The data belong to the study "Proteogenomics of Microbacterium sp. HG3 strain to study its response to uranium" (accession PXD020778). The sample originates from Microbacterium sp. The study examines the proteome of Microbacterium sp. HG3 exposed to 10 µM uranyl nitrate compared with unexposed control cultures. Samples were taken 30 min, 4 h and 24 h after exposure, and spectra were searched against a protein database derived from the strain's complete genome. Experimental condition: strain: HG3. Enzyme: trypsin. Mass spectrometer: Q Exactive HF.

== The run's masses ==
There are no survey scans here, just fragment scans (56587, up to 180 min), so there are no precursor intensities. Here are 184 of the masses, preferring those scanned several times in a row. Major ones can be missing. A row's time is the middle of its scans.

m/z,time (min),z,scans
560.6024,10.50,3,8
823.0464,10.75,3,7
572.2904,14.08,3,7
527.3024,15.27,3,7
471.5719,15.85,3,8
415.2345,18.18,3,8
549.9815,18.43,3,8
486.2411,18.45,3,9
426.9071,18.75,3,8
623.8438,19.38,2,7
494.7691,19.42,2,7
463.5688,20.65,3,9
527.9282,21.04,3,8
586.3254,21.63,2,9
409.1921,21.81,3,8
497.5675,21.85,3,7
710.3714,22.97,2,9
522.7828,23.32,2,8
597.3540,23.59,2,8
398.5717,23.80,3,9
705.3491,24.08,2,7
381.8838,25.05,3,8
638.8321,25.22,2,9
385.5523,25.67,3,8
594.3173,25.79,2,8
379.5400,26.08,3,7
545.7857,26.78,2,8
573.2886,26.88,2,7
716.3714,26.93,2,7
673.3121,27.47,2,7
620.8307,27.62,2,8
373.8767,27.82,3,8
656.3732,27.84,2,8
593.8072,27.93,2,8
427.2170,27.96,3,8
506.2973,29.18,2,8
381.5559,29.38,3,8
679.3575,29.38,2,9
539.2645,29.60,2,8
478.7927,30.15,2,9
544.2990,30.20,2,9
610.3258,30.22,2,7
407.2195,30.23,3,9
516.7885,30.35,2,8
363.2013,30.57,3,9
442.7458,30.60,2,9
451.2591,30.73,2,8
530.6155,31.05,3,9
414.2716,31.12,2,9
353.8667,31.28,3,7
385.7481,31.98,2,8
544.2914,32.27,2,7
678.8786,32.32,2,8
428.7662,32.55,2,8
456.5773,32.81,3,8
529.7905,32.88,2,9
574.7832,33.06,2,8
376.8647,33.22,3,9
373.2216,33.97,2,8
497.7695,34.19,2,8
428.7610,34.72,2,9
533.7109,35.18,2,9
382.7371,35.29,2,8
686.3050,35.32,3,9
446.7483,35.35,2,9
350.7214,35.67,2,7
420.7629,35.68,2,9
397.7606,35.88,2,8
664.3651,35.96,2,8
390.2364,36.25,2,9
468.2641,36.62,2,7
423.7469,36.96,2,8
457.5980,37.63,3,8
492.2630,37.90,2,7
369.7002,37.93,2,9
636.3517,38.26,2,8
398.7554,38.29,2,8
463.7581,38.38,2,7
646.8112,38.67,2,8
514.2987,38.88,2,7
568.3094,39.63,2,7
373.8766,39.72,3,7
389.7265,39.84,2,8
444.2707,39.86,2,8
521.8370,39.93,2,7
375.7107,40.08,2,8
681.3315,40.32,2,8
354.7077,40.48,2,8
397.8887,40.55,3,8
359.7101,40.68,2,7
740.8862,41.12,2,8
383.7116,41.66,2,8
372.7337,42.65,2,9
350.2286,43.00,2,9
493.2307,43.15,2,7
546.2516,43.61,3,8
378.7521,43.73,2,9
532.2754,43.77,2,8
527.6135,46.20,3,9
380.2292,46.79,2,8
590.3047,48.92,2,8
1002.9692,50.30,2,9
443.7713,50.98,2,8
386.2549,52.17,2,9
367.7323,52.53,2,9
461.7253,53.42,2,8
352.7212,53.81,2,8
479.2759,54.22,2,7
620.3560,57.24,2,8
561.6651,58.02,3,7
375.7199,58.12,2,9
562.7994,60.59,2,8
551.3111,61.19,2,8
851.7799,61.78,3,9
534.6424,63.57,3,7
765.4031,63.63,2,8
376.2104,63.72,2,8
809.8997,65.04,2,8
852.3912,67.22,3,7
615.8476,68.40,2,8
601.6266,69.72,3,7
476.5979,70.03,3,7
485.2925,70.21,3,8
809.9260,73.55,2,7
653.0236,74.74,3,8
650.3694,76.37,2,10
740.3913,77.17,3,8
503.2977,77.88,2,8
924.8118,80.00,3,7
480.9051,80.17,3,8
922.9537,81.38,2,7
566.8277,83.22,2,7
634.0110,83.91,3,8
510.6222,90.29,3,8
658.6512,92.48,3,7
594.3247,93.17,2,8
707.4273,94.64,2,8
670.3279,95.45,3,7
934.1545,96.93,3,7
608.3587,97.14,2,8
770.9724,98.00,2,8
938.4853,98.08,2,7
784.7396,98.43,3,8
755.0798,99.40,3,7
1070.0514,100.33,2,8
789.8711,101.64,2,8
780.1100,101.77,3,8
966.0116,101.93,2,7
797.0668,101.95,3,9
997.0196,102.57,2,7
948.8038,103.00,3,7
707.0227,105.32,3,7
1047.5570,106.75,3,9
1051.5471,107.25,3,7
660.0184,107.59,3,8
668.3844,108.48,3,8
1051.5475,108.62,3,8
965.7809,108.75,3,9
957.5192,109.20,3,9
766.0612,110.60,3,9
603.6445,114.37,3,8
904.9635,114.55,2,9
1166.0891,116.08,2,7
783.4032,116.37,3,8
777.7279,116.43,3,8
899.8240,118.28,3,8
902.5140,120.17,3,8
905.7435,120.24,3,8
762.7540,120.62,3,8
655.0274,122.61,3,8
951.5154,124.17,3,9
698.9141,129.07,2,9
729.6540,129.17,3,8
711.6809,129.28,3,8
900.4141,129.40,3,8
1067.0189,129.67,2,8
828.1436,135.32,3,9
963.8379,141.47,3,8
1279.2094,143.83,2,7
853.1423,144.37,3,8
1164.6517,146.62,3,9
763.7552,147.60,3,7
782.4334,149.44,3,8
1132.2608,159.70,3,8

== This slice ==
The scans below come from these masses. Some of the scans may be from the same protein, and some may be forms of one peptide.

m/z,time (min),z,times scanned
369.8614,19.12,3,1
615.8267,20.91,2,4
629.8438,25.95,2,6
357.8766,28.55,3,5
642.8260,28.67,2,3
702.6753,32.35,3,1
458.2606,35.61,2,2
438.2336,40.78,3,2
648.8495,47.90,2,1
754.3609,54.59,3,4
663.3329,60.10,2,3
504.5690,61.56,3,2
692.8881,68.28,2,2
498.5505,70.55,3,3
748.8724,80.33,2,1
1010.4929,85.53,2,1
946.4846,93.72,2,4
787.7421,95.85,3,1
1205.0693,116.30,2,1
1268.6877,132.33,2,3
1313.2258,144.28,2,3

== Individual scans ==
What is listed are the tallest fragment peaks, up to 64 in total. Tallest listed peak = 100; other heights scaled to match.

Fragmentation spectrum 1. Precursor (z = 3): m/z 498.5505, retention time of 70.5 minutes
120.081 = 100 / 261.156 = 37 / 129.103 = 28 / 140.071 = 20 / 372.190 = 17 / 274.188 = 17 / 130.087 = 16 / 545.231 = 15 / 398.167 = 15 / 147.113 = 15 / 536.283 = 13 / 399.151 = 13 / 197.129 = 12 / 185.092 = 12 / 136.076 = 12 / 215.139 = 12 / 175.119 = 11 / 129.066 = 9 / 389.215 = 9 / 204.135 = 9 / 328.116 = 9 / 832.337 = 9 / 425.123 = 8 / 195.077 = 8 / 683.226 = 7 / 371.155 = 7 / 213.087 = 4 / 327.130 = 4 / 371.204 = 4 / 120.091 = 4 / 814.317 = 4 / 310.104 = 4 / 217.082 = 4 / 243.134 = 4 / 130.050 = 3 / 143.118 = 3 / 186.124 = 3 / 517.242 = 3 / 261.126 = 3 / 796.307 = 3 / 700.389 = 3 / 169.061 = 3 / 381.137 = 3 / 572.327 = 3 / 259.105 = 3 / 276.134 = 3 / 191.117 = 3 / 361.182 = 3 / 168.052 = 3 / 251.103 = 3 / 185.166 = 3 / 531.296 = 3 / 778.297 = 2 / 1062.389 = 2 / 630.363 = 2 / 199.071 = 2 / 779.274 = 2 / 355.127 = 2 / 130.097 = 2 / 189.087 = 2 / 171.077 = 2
ID: unknown

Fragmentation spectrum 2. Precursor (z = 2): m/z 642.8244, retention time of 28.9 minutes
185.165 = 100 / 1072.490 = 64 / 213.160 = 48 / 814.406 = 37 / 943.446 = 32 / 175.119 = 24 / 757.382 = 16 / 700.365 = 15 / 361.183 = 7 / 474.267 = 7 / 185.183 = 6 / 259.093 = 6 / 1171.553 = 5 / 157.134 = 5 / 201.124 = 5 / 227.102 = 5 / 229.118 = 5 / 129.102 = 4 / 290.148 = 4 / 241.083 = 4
ID: IVEEGGPELADR
Match confidence: 99%
Annotated peaks:
y1	175.12
y2	290.15
y3	361.18
y4	474.27
y6	700.37
y7	757.38
y8	814.41
y9	943.45
y10	1072.49
y11	1171.55
b2	213.16
a2	185.17
int(VE-CO)	201.12
int(PE)	227.10
int(VE)	229.12
int(EE-H2O)	241.08
int(EE)	259.09

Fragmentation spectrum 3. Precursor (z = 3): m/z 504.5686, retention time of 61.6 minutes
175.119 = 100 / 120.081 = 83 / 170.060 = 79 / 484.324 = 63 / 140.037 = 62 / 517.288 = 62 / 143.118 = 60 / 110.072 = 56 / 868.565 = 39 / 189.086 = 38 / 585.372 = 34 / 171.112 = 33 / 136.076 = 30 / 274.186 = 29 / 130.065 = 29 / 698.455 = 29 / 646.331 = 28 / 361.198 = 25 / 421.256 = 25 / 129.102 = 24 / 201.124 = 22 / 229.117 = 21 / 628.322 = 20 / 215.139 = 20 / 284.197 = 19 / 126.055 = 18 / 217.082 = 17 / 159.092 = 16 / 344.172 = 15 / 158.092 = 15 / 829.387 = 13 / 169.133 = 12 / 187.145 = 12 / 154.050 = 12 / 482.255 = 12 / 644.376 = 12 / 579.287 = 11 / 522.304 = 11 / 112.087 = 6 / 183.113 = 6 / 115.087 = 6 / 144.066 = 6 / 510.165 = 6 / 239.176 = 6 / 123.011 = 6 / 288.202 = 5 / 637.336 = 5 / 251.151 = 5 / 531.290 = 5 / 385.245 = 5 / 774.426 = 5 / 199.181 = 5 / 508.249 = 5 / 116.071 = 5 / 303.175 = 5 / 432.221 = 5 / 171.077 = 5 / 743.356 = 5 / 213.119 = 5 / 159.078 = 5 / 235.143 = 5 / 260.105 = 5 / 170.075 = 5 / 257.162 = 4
ID: no peptide assigned

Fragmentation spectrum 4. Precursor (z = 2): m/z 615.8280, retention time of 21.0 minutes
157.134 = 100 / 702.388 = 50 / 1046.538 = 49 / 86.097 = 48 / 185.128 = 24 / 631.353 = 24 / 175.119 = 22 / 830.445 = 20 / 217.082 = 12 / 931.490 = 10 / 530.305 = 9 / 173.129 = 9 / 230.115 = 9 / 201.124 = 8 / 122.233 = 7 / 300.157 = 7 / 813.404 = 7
ID: AIDTQATNLQR
Match confidence: 99%
Annotated peaks:
y1	175.12
y4	530.31
y5	631.35
y6	702.39
y7	830.45
y8	931.49
b2	185.13
b3	300.16
a2	157.13
int(DT)	217.08
int(TQ)	230.12
Imm-L/I	86.10

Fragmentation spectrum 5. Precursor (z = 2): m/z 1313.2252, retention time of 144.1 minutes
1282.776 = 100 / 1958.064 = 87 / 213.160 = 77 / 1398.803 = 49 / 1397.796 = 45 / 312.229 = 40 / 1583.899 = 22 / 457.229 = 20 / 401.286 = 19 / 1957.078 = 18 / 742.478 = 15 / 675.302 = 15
ID: VLVLDEPFESVDPVSSAVILDILR
Match confidence: 90%
Annotated peaks:
y3	401.29
y6	742.48
y12	1282.78
y13	1397.80
y15	1583.90
y18	1957.08
b2	213.16
b3	312.23
int(VLDE)	457.23
int(PFESVD)	675.30
y13 13C	1398.80

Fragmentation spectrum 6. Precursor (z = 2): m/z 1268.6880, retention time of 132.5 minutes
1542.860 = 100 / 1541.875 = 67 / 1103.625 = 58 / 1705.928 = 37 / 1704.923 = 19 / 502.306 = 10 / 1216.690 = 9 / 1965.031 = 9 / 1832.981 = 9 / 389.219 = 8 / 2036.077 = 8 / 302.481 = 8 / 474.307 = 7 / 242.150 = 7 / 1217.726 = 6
ID: AGLFLAMQYPVEIPGVTVTNFLR
Match confidence: 90%
Annotated peaks:
y10	1103.63
y11	1216.69
y14	1541.88
y15	1704.92
y16	1832.98
b3	242.15
b4	389.22
b5	502.31
a5	474.31
y15 13C	1705.93

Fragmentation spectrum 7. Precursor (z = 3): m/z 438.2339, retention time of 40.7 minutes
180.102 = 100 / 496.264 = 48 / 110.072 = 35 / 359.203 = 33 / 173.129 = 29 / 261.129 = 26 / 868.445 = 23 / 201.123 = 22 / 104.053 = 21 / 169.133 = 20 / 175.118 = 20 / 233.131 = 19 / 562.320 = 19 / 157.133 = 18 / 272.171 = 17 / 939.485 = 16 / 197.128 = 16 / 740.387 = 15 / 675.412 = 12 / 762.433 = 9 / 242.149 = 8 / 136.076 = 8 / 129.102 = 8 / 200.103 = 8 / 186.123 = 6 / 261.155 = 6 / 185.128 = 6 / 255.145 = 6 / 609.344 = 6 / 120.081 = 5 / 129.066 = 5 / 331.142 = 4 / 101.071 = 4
ID: IM[Oxidation]LAGAMIHSPR
Match confidence: 99%
Annotated peaks:
y1	175.12
y2	272.17
y3	359.20
y4	496.26
y5	609.34
y6	740.39
y8	868.45
y9	939.49
b2	261.13
y2-NH3	255.15
b2-CH4SO	197.13
a2	233.13
int(AG-CO)	101.07
int(AG)	129.07
int(LA-CO)	157.13
int(LA)	185.13
int(AGA)	200.10
int(LAG)	242.15
int(AGAM)	331.14
Imm-M	104.05
Imm-H	110.07

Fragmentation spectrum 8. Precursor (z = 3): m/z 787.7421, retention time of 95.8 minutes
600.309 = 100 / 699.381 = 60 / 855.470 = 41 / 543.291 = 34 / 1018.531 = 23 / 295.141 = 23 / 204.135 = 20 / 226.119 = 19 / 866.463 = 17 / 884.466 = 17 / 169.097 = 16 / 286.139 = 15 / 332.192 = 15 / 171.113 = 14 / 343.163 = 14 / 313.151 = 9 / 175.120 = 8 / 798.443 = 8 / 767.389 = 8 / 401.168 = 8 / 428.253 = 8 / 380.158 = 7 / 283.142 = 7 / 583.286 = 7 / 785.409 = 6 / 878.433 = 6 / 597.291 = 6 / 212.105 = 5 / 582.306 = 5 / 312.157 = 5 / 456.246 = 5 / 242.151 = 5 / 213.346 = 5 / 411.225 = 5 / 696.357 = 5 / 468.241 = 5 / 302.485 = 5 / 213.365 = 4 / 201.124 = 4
ID: AVDGIDLTVPAGSFYGVVGPNGAGK
Match confidence: 99%
Annotated peaks:
y2	204.14
y4	332.19
y6	543.29
y7	600.31
y8	699.38
y9	798.44
y10	855.47
y11	1018.53
b2	171.11
b3	286.14
b4	343.16
b5	456.25
b8	785.41
b9	884.47
y7-NH3	583.29
b8-H2O	767.39
b9-H2O	866.46
a5	428.25
int(PA)	169.10
int(TV)	201.12
int(PN)	212.11
int(PAG)	226.12
int(PAGS)	313.15
int(DGID)	401.17

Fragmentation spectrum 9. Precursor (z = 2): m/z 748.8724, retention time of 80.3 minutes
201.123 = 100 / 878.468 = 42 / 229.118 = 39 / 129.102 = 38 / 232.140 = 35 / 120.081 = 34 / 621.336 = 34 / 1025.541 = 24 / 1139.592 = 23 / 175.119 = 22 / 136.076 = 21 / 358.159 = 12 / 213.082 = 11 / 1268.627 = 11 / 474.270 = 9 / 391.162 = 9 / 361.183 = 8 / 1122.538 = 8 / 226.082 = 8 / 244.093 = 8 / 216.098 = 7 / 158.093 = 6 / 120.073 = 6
ID: DLENFKEFIEGR
Match confidence: 99%
Annotated peaks:
y1	175.12
y2	232.14
y3	361.18
y4	474.27
y5	621.34
y7	878.47
y8	1025.54
y9	1139.59
y10	1268.63
b2	229.12
b3	358.16
y1-NH3	158.09
a2	201.12
int(EN-CO)	216.10
int(EN-H2O)	226.08
int(EN)	244.09
int(ENF)	391.16
Imm-F	120.08

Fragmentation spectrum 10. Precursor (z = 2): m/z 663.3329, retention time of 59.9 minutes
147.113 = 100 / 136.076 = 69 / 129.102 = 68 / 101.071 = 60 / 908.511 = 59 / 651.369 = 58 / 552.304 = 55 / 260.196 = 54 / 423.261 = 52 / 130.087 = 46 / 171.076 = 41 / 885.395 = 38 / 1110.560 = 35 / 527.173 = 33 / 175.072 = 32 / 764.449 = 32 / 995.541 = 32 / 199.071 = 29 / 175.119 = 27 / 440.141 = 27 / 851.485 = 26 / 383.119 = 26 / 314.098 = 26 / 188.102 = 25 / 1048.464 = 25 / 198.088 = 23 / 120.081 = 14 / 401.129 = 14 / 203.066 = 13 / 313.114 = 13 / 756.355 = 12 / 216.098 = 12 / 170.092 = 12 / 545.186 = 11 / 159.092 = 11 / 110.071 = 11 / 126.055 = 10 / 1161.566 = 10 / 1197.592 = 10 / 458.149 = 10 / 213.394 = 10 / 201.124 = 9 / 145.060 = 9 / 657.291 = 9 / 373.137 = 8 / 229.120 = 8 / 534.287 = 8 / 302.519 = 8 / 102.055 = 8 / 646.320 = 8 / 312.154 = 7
ID: QSDSGSLVEYLK
Match confidence: 99%
Annotated peaks:
y1	147.11
y2	260.20
y3	423.26
y4	552.30
y5	651.37
y6	764.45
y7	851.49
y8	908.51
y9	995.54
y10	1110.56
y11	1197.59
b2	216.10
y1-H2O	129.10
y1-NH3	130.09
y4-H2O	534.29
b2-H2O	198.09
b2-NH3	199.07
b3-H2O	313.11
b3-NH3	314.10
b4-NH3	401.13
b5-NH3	458.15
b6-NH3	545.19
b7-H2O	657.29
b8-H2O	756.36
b9-H2O	885.40
b10-H2O	1048.46
a1	101.07
a2	188.10
int(SG)	145.06
int(SD-CO)	175.07
int(SL)	201.12
int(SD)	203.07
int(VE)	229.12
Imm-E	102.06
Imm-Y	136.08

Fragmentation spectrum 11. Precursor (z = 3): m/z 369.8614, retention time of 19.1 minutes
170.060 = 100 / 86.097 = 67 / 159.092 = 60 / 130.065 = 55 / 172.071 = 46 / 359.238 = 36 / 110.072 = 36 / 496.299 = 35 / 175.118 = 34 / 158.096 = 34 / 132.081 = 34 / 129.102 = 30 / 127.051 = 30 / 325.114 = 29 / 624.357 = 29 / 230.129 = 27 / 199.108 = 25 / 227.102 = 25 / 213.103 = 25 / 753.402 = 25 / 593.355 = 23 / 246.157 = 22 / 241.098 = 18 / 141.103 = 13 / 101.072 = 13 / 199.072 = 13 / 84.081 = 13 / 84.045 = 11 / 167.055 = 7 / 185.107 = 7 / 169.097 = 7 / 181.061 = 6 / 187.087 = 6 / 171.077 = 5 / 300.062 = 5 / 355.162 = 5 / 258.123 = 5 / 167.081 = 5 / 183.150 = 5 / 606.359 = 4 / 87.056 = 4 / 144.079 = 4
ID: WAPEQHLAR
Match confidence: 99%
Annotated peaks:
y1	175.12
y2	246.16
y3	359.24
y4	496.30
y5	624.36
y6	753.40
b2	258.12
a2	230.13
int(PEQ)	355.16
Imm-E-H2O	84.05
Imm-L/I	86.10
Imm-Q	101.07
Imm-H	110.07
Imm-W	159.09

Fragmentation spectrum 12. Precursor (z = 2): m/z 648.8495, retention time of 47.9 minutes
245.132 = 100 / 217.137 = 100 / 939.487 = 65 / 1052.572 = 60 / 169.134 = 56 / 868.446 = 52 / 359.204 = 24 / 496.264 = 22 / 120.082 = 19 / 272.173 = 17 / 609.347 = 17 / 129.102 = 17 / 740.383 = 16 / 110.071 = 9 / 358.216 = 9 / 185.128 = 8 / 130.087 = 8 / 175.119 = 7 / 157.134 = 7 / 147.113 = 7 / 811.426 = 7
Relative to scan 7, the neutral mass is about 16.00 Da lighter. Shared peaks include scan 7's y1, y2, y3, y4, y5, y6, y8 and y9. Moved by the same mass: scan 7's b2 to 245.13.
ID: IMLAGAMIHSPR
Match confidence: 99%
Annotated peaks:
y1	175.12
y2	272.17
y3	359.20
y4	496.26
y5	609.35
y6	740.38
y7	811.43
y8	868.45
y9	939.49
y10	1052.57
b2	245.13
b3	358.22
a2	217.14
int(LA-CO)	157.13
int(LA)	185.13
Imm-H	110.07

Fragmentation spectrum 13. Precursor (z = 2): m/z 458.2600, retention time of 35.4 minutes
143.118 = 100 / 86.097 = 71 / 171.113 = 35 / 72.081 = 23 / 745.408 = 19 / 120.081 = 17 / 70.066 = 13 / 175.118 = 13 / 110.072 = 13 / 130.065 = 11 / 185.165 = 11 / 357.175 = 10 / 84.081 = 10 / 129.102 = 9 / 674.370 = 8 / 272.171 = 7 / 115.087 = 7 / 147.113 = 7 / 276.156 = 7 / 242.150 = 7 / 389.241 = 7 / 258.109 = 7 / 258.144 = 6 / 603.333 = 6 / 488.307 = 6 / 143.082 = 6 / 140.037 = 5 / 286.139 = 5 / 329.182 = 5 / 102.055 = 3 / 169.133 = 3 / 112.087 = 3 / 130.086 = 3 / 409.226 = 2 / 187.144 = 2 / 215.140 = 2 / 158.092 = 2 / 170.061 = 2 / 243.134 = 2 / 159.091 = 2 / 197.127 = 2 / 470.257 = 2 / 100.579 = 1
ID: GLAADVIEK
Match confidence: 99%
Annotated peaks:
y1	147.11
y2	276.16
y3	389.24
y4	488.31
y5	603.33
y6	674.37
y7	745.41
b2	171.11
b3	242.15
y1-H2O	129.10
y1-NH3	130.09
y2-H2O	258.14
a2	143.12
int(AA-CO)	115.09
int(AA)	143.08
int(IE-CO)	215.14
int(IE)	243.13
int(AAD)	258.11
int(ADV)	286.14
int(AADV)	357.18
Imm-V	72.08
Imm-K-NH3	84.08
Imm-L/I	86.10
Imm-E	102.06

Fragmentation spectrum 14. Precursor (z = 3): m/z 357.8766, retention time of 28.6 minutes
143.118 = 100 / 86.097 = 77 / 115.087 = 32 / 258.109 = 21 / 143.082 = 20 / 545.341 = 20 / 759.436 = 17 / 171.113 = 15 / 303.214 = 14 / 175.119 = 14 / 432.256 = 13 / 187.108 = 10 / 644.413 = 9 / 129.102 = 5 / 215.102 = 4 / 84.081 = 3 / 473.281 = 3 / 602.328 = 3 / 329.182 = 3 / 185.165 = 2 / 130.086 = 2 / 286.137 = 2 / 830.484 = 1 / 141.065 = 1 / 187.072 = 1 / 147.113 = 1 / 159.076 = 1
Relative to scan 13, this peptide measures about 156.10 Da heavier. Recurring here: scan 13's b2. Shifted by that mass: that scan's y1 to 303.21 (y2 here), y2 to 432.26 (y3 here), y3 to 545.34 (y4 here), y4 to 644.41 (y5 here), y5 to 759.44 (y6 here).
ID: GLAADVIEKR
Match confidence: 99%
Annotated peaks:
y1	175.12
y2	303.21
y3	432.26
y4	545.34
y5	644.41
y6	759.44
b2	171.11
a2	143.12
int(AA-CO)	115.09
int(AA)	143.08
int(AD-CO)	159.08
int(AD)	187.07
int(DV-CO)	187.11
int(DV)	215.10
int(AAD)	258.11
Imm-K-NH3	84.08
Imm-L/I	86.10

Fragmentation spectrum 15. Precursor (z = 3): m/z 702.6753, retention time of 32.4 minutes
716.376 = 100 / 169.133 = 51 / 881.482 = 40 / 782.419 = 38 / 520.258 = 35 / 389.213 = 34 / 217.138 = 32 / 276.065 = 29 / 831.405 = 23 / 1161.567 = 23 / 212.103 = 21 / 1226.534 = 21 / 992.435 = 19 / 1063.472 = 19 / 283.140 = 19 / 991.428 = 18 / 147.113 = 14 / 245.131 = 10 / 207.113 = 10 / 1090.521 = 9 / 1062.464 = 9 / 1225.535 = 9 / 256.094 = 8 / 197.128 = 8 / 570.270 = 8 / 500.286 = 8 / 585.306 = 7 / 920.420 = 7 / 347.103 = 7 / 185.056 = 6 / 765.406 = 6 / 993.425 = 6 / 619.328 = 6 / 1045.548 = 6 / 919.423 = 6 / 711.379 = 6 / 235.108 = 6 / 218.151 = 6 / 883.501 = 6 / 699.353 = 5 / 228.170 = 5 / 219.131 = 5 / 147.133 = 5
ID: VKASNPNAVYAC[Carbamidomethyl]DPVMGNAK
Match confidence: 99%
Annotated peaks:
y1	147.11
y2	218.15
y4	389.21
y5	520.26
y6	619.33
y7	716.38
y8	831.41
y9	991.43
y10	1062.46
y11	1225.54
b2	228.17
b5	500.29
b7	711.38
b8	782.42
b9	881.48
y7-NH3	699.35
int(PV-CO)	169.13
int(PV)	197.13
int(YA-CO)	207.11
int(NP)	212.10
int(YA)	235.11
int(C[Carbamidomethyl]D)	276.07
int(PNA)	283.14
int(AC[Carbamidomethyl]D)	347.10
int(PVMGNA)	570.27
y9 13C	992.44

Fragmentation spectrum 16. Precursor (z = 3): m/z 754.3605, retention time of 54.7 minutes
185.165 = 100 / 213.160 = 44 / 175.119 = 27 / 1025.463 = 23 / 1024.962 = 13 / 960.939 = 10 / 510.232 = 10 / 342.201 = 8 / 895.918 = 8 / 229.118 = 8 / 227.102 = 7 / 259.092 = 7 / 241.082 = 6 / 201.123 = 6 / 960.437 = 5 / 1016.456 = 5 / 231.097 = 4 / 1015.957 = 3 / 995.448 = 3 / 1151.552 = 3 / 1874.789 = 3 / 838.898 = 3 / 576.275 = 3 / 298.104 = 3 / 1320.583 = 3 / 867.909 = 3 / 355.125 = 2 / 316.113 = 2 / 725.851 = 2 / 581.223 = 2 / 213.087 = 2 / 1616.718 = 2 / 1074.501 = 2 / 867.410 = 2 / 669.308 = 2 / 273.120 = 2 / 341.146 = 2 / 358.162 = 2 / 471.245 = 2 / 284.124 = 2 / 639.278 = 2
ID: IVEEGGPELADRLENEGYDR
Match confidence: 99%
Annotated peaks:
y1	175.12
y4	510.23
y5	639.28
y8	995.45
y9	1151.55
y9 2+	576.28
y11 2+	669.31
y12 2+	725.85
y14 2+	838.90
y15 2+	867.41
y16 2+	895.92
y17 2+	960.44
y18 2+	1024.96
y19 2+	1074.50
b2	213.16
b3	342.20
b4	471.25
y2-NH3	273.12
y11-NH3	1320.58
y18-H2O 2+	1015.96
y18-NH3 2+	1016.46
b16-NH3 2+	867.91
a2	185.17
int(VE-CO)	201.12
int(PE)	227.10
int(VE)	229.12
int(EE-CO)	231.10
int(EE-H2O)	241.08
int(EE)	259.09
int(GPE)	284.12
int(EEG-H2O)	298.10
int(EEG)	316.11
int(EGGP)	341.15
int(VEE)	358.16
y17 2+ 13C	960.94
y18 2+ 13C	1025.46

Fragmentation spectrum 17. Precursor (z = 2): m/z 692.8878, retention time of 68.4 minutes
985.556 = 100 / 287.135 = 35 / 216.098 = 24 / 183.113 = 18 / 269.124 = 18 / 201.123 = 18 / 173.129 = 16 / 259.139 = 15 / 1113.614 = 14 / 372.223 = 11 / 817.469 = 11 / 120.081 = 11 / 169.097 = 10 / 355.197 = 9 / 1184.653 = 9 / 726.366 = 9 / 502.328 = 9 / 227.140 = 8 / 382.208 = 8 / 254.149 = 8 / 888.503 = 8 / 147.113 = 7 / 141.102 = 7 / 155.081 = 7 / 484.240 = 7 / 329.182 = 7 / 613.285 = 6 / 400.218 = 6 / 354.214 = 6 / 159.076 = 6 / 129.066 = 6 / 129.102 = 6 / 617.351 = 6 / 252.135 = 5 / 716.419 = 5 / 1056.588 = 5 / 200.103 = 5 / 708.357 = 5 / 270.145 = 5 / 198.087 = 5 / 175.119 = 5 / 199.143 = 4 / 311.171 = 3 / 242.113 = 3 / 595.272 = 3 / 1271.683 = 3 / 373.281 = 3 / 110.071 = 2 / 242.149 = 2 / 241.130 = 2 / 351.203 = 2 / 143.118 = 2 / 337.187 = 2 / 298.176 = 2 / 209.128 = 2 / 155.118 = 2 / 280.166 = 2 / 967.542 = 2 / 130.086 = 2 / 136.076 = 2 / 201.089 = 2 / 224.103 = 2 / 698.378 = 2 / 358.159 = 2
ID: LSAGAPATVDELLK
Match confidence: 99%
Annotated peaks:
y1	147.11
y3	373.28
y4	502.33
y5	617.35
y6	716.42
y7	817.47
y8	888.50
y9	985.56
y10	1056.59
y11	1113.61
y12	1184.65
y13	1271.68
b2	201.12
b4	329.18
b5	400.22
y1-H2O	129.10
y1-NH3	130.09
y9-H2O	967.54
b2-H2O	183.11
b3-H2O	254.15
b4-H2O	311.17
b5-H2O	382.21
a2	173.13
a5	372.22
int(AG)	129.07
int(AP-CO)	141.10
int(SA)	159.08
int(AP)	169.10
int(SAG-H2O)	198.09
int(AGA)	200.10
int(SAG)	216.10
int(PAT-H2O)	252.14
int(PAT)	270.15
int(SAGA)	287.14
int(DEL)	358.16
int(PATVD)	484.24
int(PATVDE)	613.29

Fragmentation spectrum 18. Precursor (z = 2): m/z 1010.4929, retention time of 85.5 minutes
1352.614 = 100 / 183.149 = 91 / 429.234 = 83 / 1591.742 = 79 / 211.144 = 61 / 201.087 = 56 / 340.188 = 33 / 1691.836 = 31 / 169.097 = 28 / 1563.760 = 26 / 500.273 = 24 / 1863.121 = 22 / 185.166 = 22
ID: LENEGYDRFLDPAAPIEA
Match confidence: 60%
Annotated peaks:
y4	429.23
y5	500.27
b11	1352.61
b14	1591.74
y2-H2O	201.09
int(PA)	169.10
int(PI-CO)	183.15
int(PI)	211.14
int(PIE)	340.19

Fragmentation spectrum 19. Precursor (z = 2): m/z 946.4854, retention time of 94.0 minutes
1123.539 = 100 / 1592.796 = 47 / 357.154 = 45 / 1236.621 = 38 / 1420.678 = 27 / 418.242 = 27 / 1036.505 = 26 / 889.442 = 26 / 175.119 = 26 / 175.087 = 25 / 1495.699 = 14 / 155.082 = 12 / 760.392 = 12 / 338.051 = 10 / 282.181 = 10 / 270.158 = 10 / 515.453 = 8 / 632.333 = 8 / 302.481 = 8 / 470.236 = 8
ID: unknown

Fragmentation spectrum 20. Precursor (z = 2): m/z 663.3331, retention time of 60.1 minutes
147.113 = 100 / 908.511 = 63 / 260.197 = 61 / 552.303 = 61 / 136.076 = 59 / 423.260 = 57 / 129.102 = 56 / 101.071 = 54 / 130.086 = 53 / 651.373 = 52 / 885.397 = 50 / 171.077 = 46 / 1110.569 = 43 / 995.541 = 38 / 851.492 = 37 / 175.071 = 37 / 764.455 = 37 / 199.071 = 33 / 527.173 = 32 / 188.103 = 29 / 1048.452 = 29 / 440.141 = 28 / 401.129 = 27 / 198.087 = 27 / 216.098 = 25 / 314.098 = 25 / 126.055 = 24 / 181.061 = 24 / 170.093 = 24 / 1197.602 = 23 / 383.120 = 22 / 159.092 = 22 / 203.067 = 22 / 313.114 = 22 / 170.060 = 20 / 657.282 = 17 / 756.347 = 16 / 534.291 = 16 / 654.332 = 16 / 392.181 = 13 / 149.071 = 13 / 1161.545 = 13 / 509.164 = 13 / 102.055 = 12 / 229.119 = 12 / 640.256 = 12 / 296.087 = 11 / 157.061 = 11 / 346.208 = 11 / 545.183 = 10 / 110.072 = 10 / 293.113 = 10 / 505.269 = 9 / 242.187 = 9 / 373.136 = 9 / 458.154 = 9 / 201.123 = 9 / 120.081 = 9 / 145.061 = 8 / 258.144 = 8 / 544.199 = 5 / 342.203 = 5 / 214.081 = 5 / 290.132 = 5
The same precursor as scan 10 and at about the same time. The peaks in common include scan 10's y4, y5, y6, y7, y8, y9, y10 and y11.
ID: QSDSGSLVEYLK
Match confidence: 99%
Annotated peaks:
y1	147.11
y2	260.20
y3	423.26
y4	552.30
y5	651.37
y6	764.46
y7	851.49
y8	908.51
y9	995.54
y10	1110.57
y11	1197.60
b2	216.10
y1-H2O	129.10
y1-NH3	130.09
y2-H2O	242.19
y4-H2O	534.29
b2-H2O	198.09
b2-NH3	199.07
b3-H2O	313.11
b3-NH3	314.10
b4-NH3	401.13
b5-NH3	458.15
b6-H2O	544.20
b6-NH3	545.18
b7-H2O	657.28
b8-H2O	756.35
b9-H2O	885.40
b10-H2O	1048.45
b11-H2O	1161.55
a1	101.07
a2	188.10
p-H2O 2+	654.33
int(SG)	145.06
int(SD-CO)	175.07
int(SL)	201.12
int(SD)	203.07
int(VE)	229.12
int(GSL)	258.14
int(EY)	293.11
int(LVE)	342.20
int(VEY)	392.18
int(LVEY)	505.27
Imm-E	102.06
Imm-Y	136.08

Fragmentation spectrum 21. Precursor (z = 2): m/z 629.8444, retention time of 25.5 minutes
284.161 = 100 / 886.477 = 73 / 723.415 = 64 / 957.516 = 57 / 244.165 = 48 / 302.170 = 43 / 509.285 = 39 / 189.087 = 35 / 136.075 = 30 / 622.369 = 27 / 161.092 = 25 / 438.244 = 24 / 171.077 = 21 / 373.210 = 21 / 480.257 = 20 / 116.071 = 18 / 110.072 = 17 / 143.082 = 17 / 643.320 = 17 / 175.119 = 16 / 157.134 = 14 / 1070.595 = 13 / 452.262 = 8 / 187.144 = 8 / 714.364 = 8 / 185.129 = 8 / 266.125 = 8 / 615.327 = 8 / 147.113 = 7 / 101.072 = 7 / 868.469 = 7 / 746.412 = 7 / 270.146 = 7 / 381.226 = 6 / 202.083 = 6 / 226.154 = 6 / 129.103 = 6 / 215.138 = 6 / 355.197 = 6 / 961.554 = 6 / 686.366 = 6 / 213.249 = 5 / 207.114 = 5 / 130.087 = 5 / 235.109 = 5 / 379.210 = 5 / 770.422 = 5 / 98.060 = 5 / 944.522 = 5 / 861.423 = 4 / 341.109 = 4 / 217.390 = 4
ID: STLAYTIAGHPK
Match confidence: 99%
Annotated peaks:
y1	147.11
y2	244.17
y3	381.23
y4	438.24
y5	509.29
y6	622.37
y7	723.42
y8	886.48
y9	957.52
y10	1070.60
b2	189.09
b3	302.17
b4	373.21
y1-H2O	129.10
y1-NH3	130.09
y2-H2O	226.15
y8-H2O	868.47
b2-H2O	171.08
b3-H2O	284.16
b4-H2O	355.20
a2	161.09
int(LA-CO)	157.13
int(LA)	185.13
int(TL-CO)	187.14
int(AY-CO)	207.11
int(TL)	215.14
int(AY)	235.11
int(AGH)	266.13
int(IAGH)	379.21
Imm-H	110.07
Imm-Y	136.08

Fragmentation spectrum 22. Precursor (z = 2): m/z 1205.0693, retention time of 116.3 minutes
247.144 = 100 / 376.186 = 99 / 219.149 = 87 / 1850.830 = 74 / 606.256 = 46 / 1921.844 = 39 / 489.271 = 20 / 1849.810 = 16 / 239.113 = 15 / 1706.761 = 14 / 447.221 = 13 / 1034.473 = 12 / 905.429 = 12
ID: FVELAGSSGEVEGLEWLHTFSD
Match confidence: 90%
Annotated peaks:
y5	606.26
y7	905.43
y8	1034.47
y17	1849.81
b2	247.14
b3	376.19
b4	489.27
a2	219.15
int(HT)	239.11

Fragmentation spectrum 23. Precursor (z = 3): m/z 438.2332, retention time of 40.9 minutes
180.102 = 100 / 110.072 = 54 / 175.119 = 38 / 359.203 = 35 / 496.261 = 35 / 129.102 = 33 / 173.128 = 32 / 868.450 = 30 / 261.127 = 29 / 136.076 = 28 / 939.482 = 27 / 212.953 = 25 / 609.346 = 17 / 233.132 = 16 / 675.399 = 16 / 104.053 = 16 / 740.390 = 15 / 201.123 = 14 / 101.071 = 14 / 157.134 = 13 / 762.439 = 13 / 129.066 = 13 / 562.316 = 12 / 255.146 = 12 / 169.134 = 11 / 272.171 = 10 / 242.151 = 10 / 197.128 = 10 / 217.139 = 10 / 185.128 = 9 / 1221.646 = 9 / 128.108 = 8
The same precursor as scan 7 and at about the same time. The peaks in common include scan 7's y1, y2, y3, y4, y5, y6, y8 and y9.
ID: IM[Oxidation]LAGAMIHSPR
Match confidence: 99%
Annotated peaks:
y1	175.12
y2	272.17
y3	359.20
y4	496.26
y5	609.35
y6	740.39
y8	868.45
y9	939.48
b2	261.13
y2-NH3	255.15
b2-CH4SO	197.13
a2	233.13
int(AG-CO)	101.07
int(AG)	129.07
int(LA-CO)	157.13
int(LA)	185.13
int(LAG)	242.15
Imm-M	104.05
Imm-H	110.07

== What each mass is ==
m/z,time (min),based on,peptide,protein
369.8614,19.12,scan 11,WAPEQHLAR,add1
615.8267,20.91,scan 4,AIDTQATNLQR,Thiamine pyrophosphate-dependent dehydrogenase E1 component subunit alpha (A0ACD4B616)
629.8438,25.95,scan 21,STLAYTIAGHPK,sufC
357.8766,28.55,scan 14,GLAADVIEKR,ATP-binding cassette domain-containing protein (A0AAJ5VDD9)
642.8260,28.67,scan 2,IVEEGGPELADR,sufC
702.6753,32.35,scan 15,VKASNPNAVYAC[Carbamidomethyl]DPVMGNAK,-
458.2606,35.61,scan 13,GLAADVIEK,ATP-binding cassette domain-containing protein (A0AAJ5VDD9)
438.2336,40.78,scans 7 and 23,IM[Oxidation]LAGAMIHSPR,ATP-binding cassette domain-containing protein (A0AAJ5VDD9)
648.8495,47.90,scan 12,IMLAGAMIHSPR,ATP-binding cassette domain-containing protein (A0AAJ5VDD9)
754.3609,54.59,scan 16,IVEEGGPELADRLENEGYDR,sufC
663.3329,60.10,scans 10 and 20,QSDSGSLVEYLK,add1
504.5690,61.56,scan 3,no label,-
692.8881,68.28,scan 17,LSAGAPATVDELLK,-
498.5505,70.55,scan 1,no label,-
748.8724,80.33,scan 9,DLENFKEFIEGR,-
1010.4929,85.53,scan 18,LENEGYDRFLDPAAPIEA (uncertain),"sufC, if the peptide is right"
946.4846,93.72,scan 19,no label,-
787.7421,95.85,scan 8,AVDGIDLTVPAGSFYGVVGPNGAGK,ATP-binding cassette domain-containing protein (A0AAJ5VDD9)
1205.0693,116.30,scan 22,FVELAGSSGEVEGLEWLHTFSD,ATP-binding cassette domain-containing protein (A0AAJ5VDD9)
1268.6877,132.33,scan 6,AGLFLAMQYPVEIPGVTVTNFLR,sufC
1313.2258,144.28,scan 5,VLVLDEPFESVDPVSSAVILDILR,ATP-binding cassette domain-containing protein (A0AAJ5VDD9)

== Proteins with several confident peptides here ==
- Scans 2, 6, 16 and 21: 4 peptides of ABC transporter ATP-binding protein (sufC, A0A4Y4BCS2, Microbacterium maritypicum). These scans cover residues 47-58, 84-106 and 227-246 of its 256 residues. Scan 18 may belong here too.
- Scans 5, 7, 8, 12, 13, 14, 22 and 23: 6 peptides of ATP-binding cassette domain-containing protein (PWF71_05685, A0AAJ5VDD9, Microbacterium maritypicum). These scans cover residues 412-436, 499-508, 537-572 and 625-646 of its 646 residues.
- Scans 10, 11 and 20: 2 peptides of adenosine deaminase (add1, A0A4Y4B7Y2, Microbacterium maritypicum). These scans cover residues 63-74 and 112-120 of its 371 residues.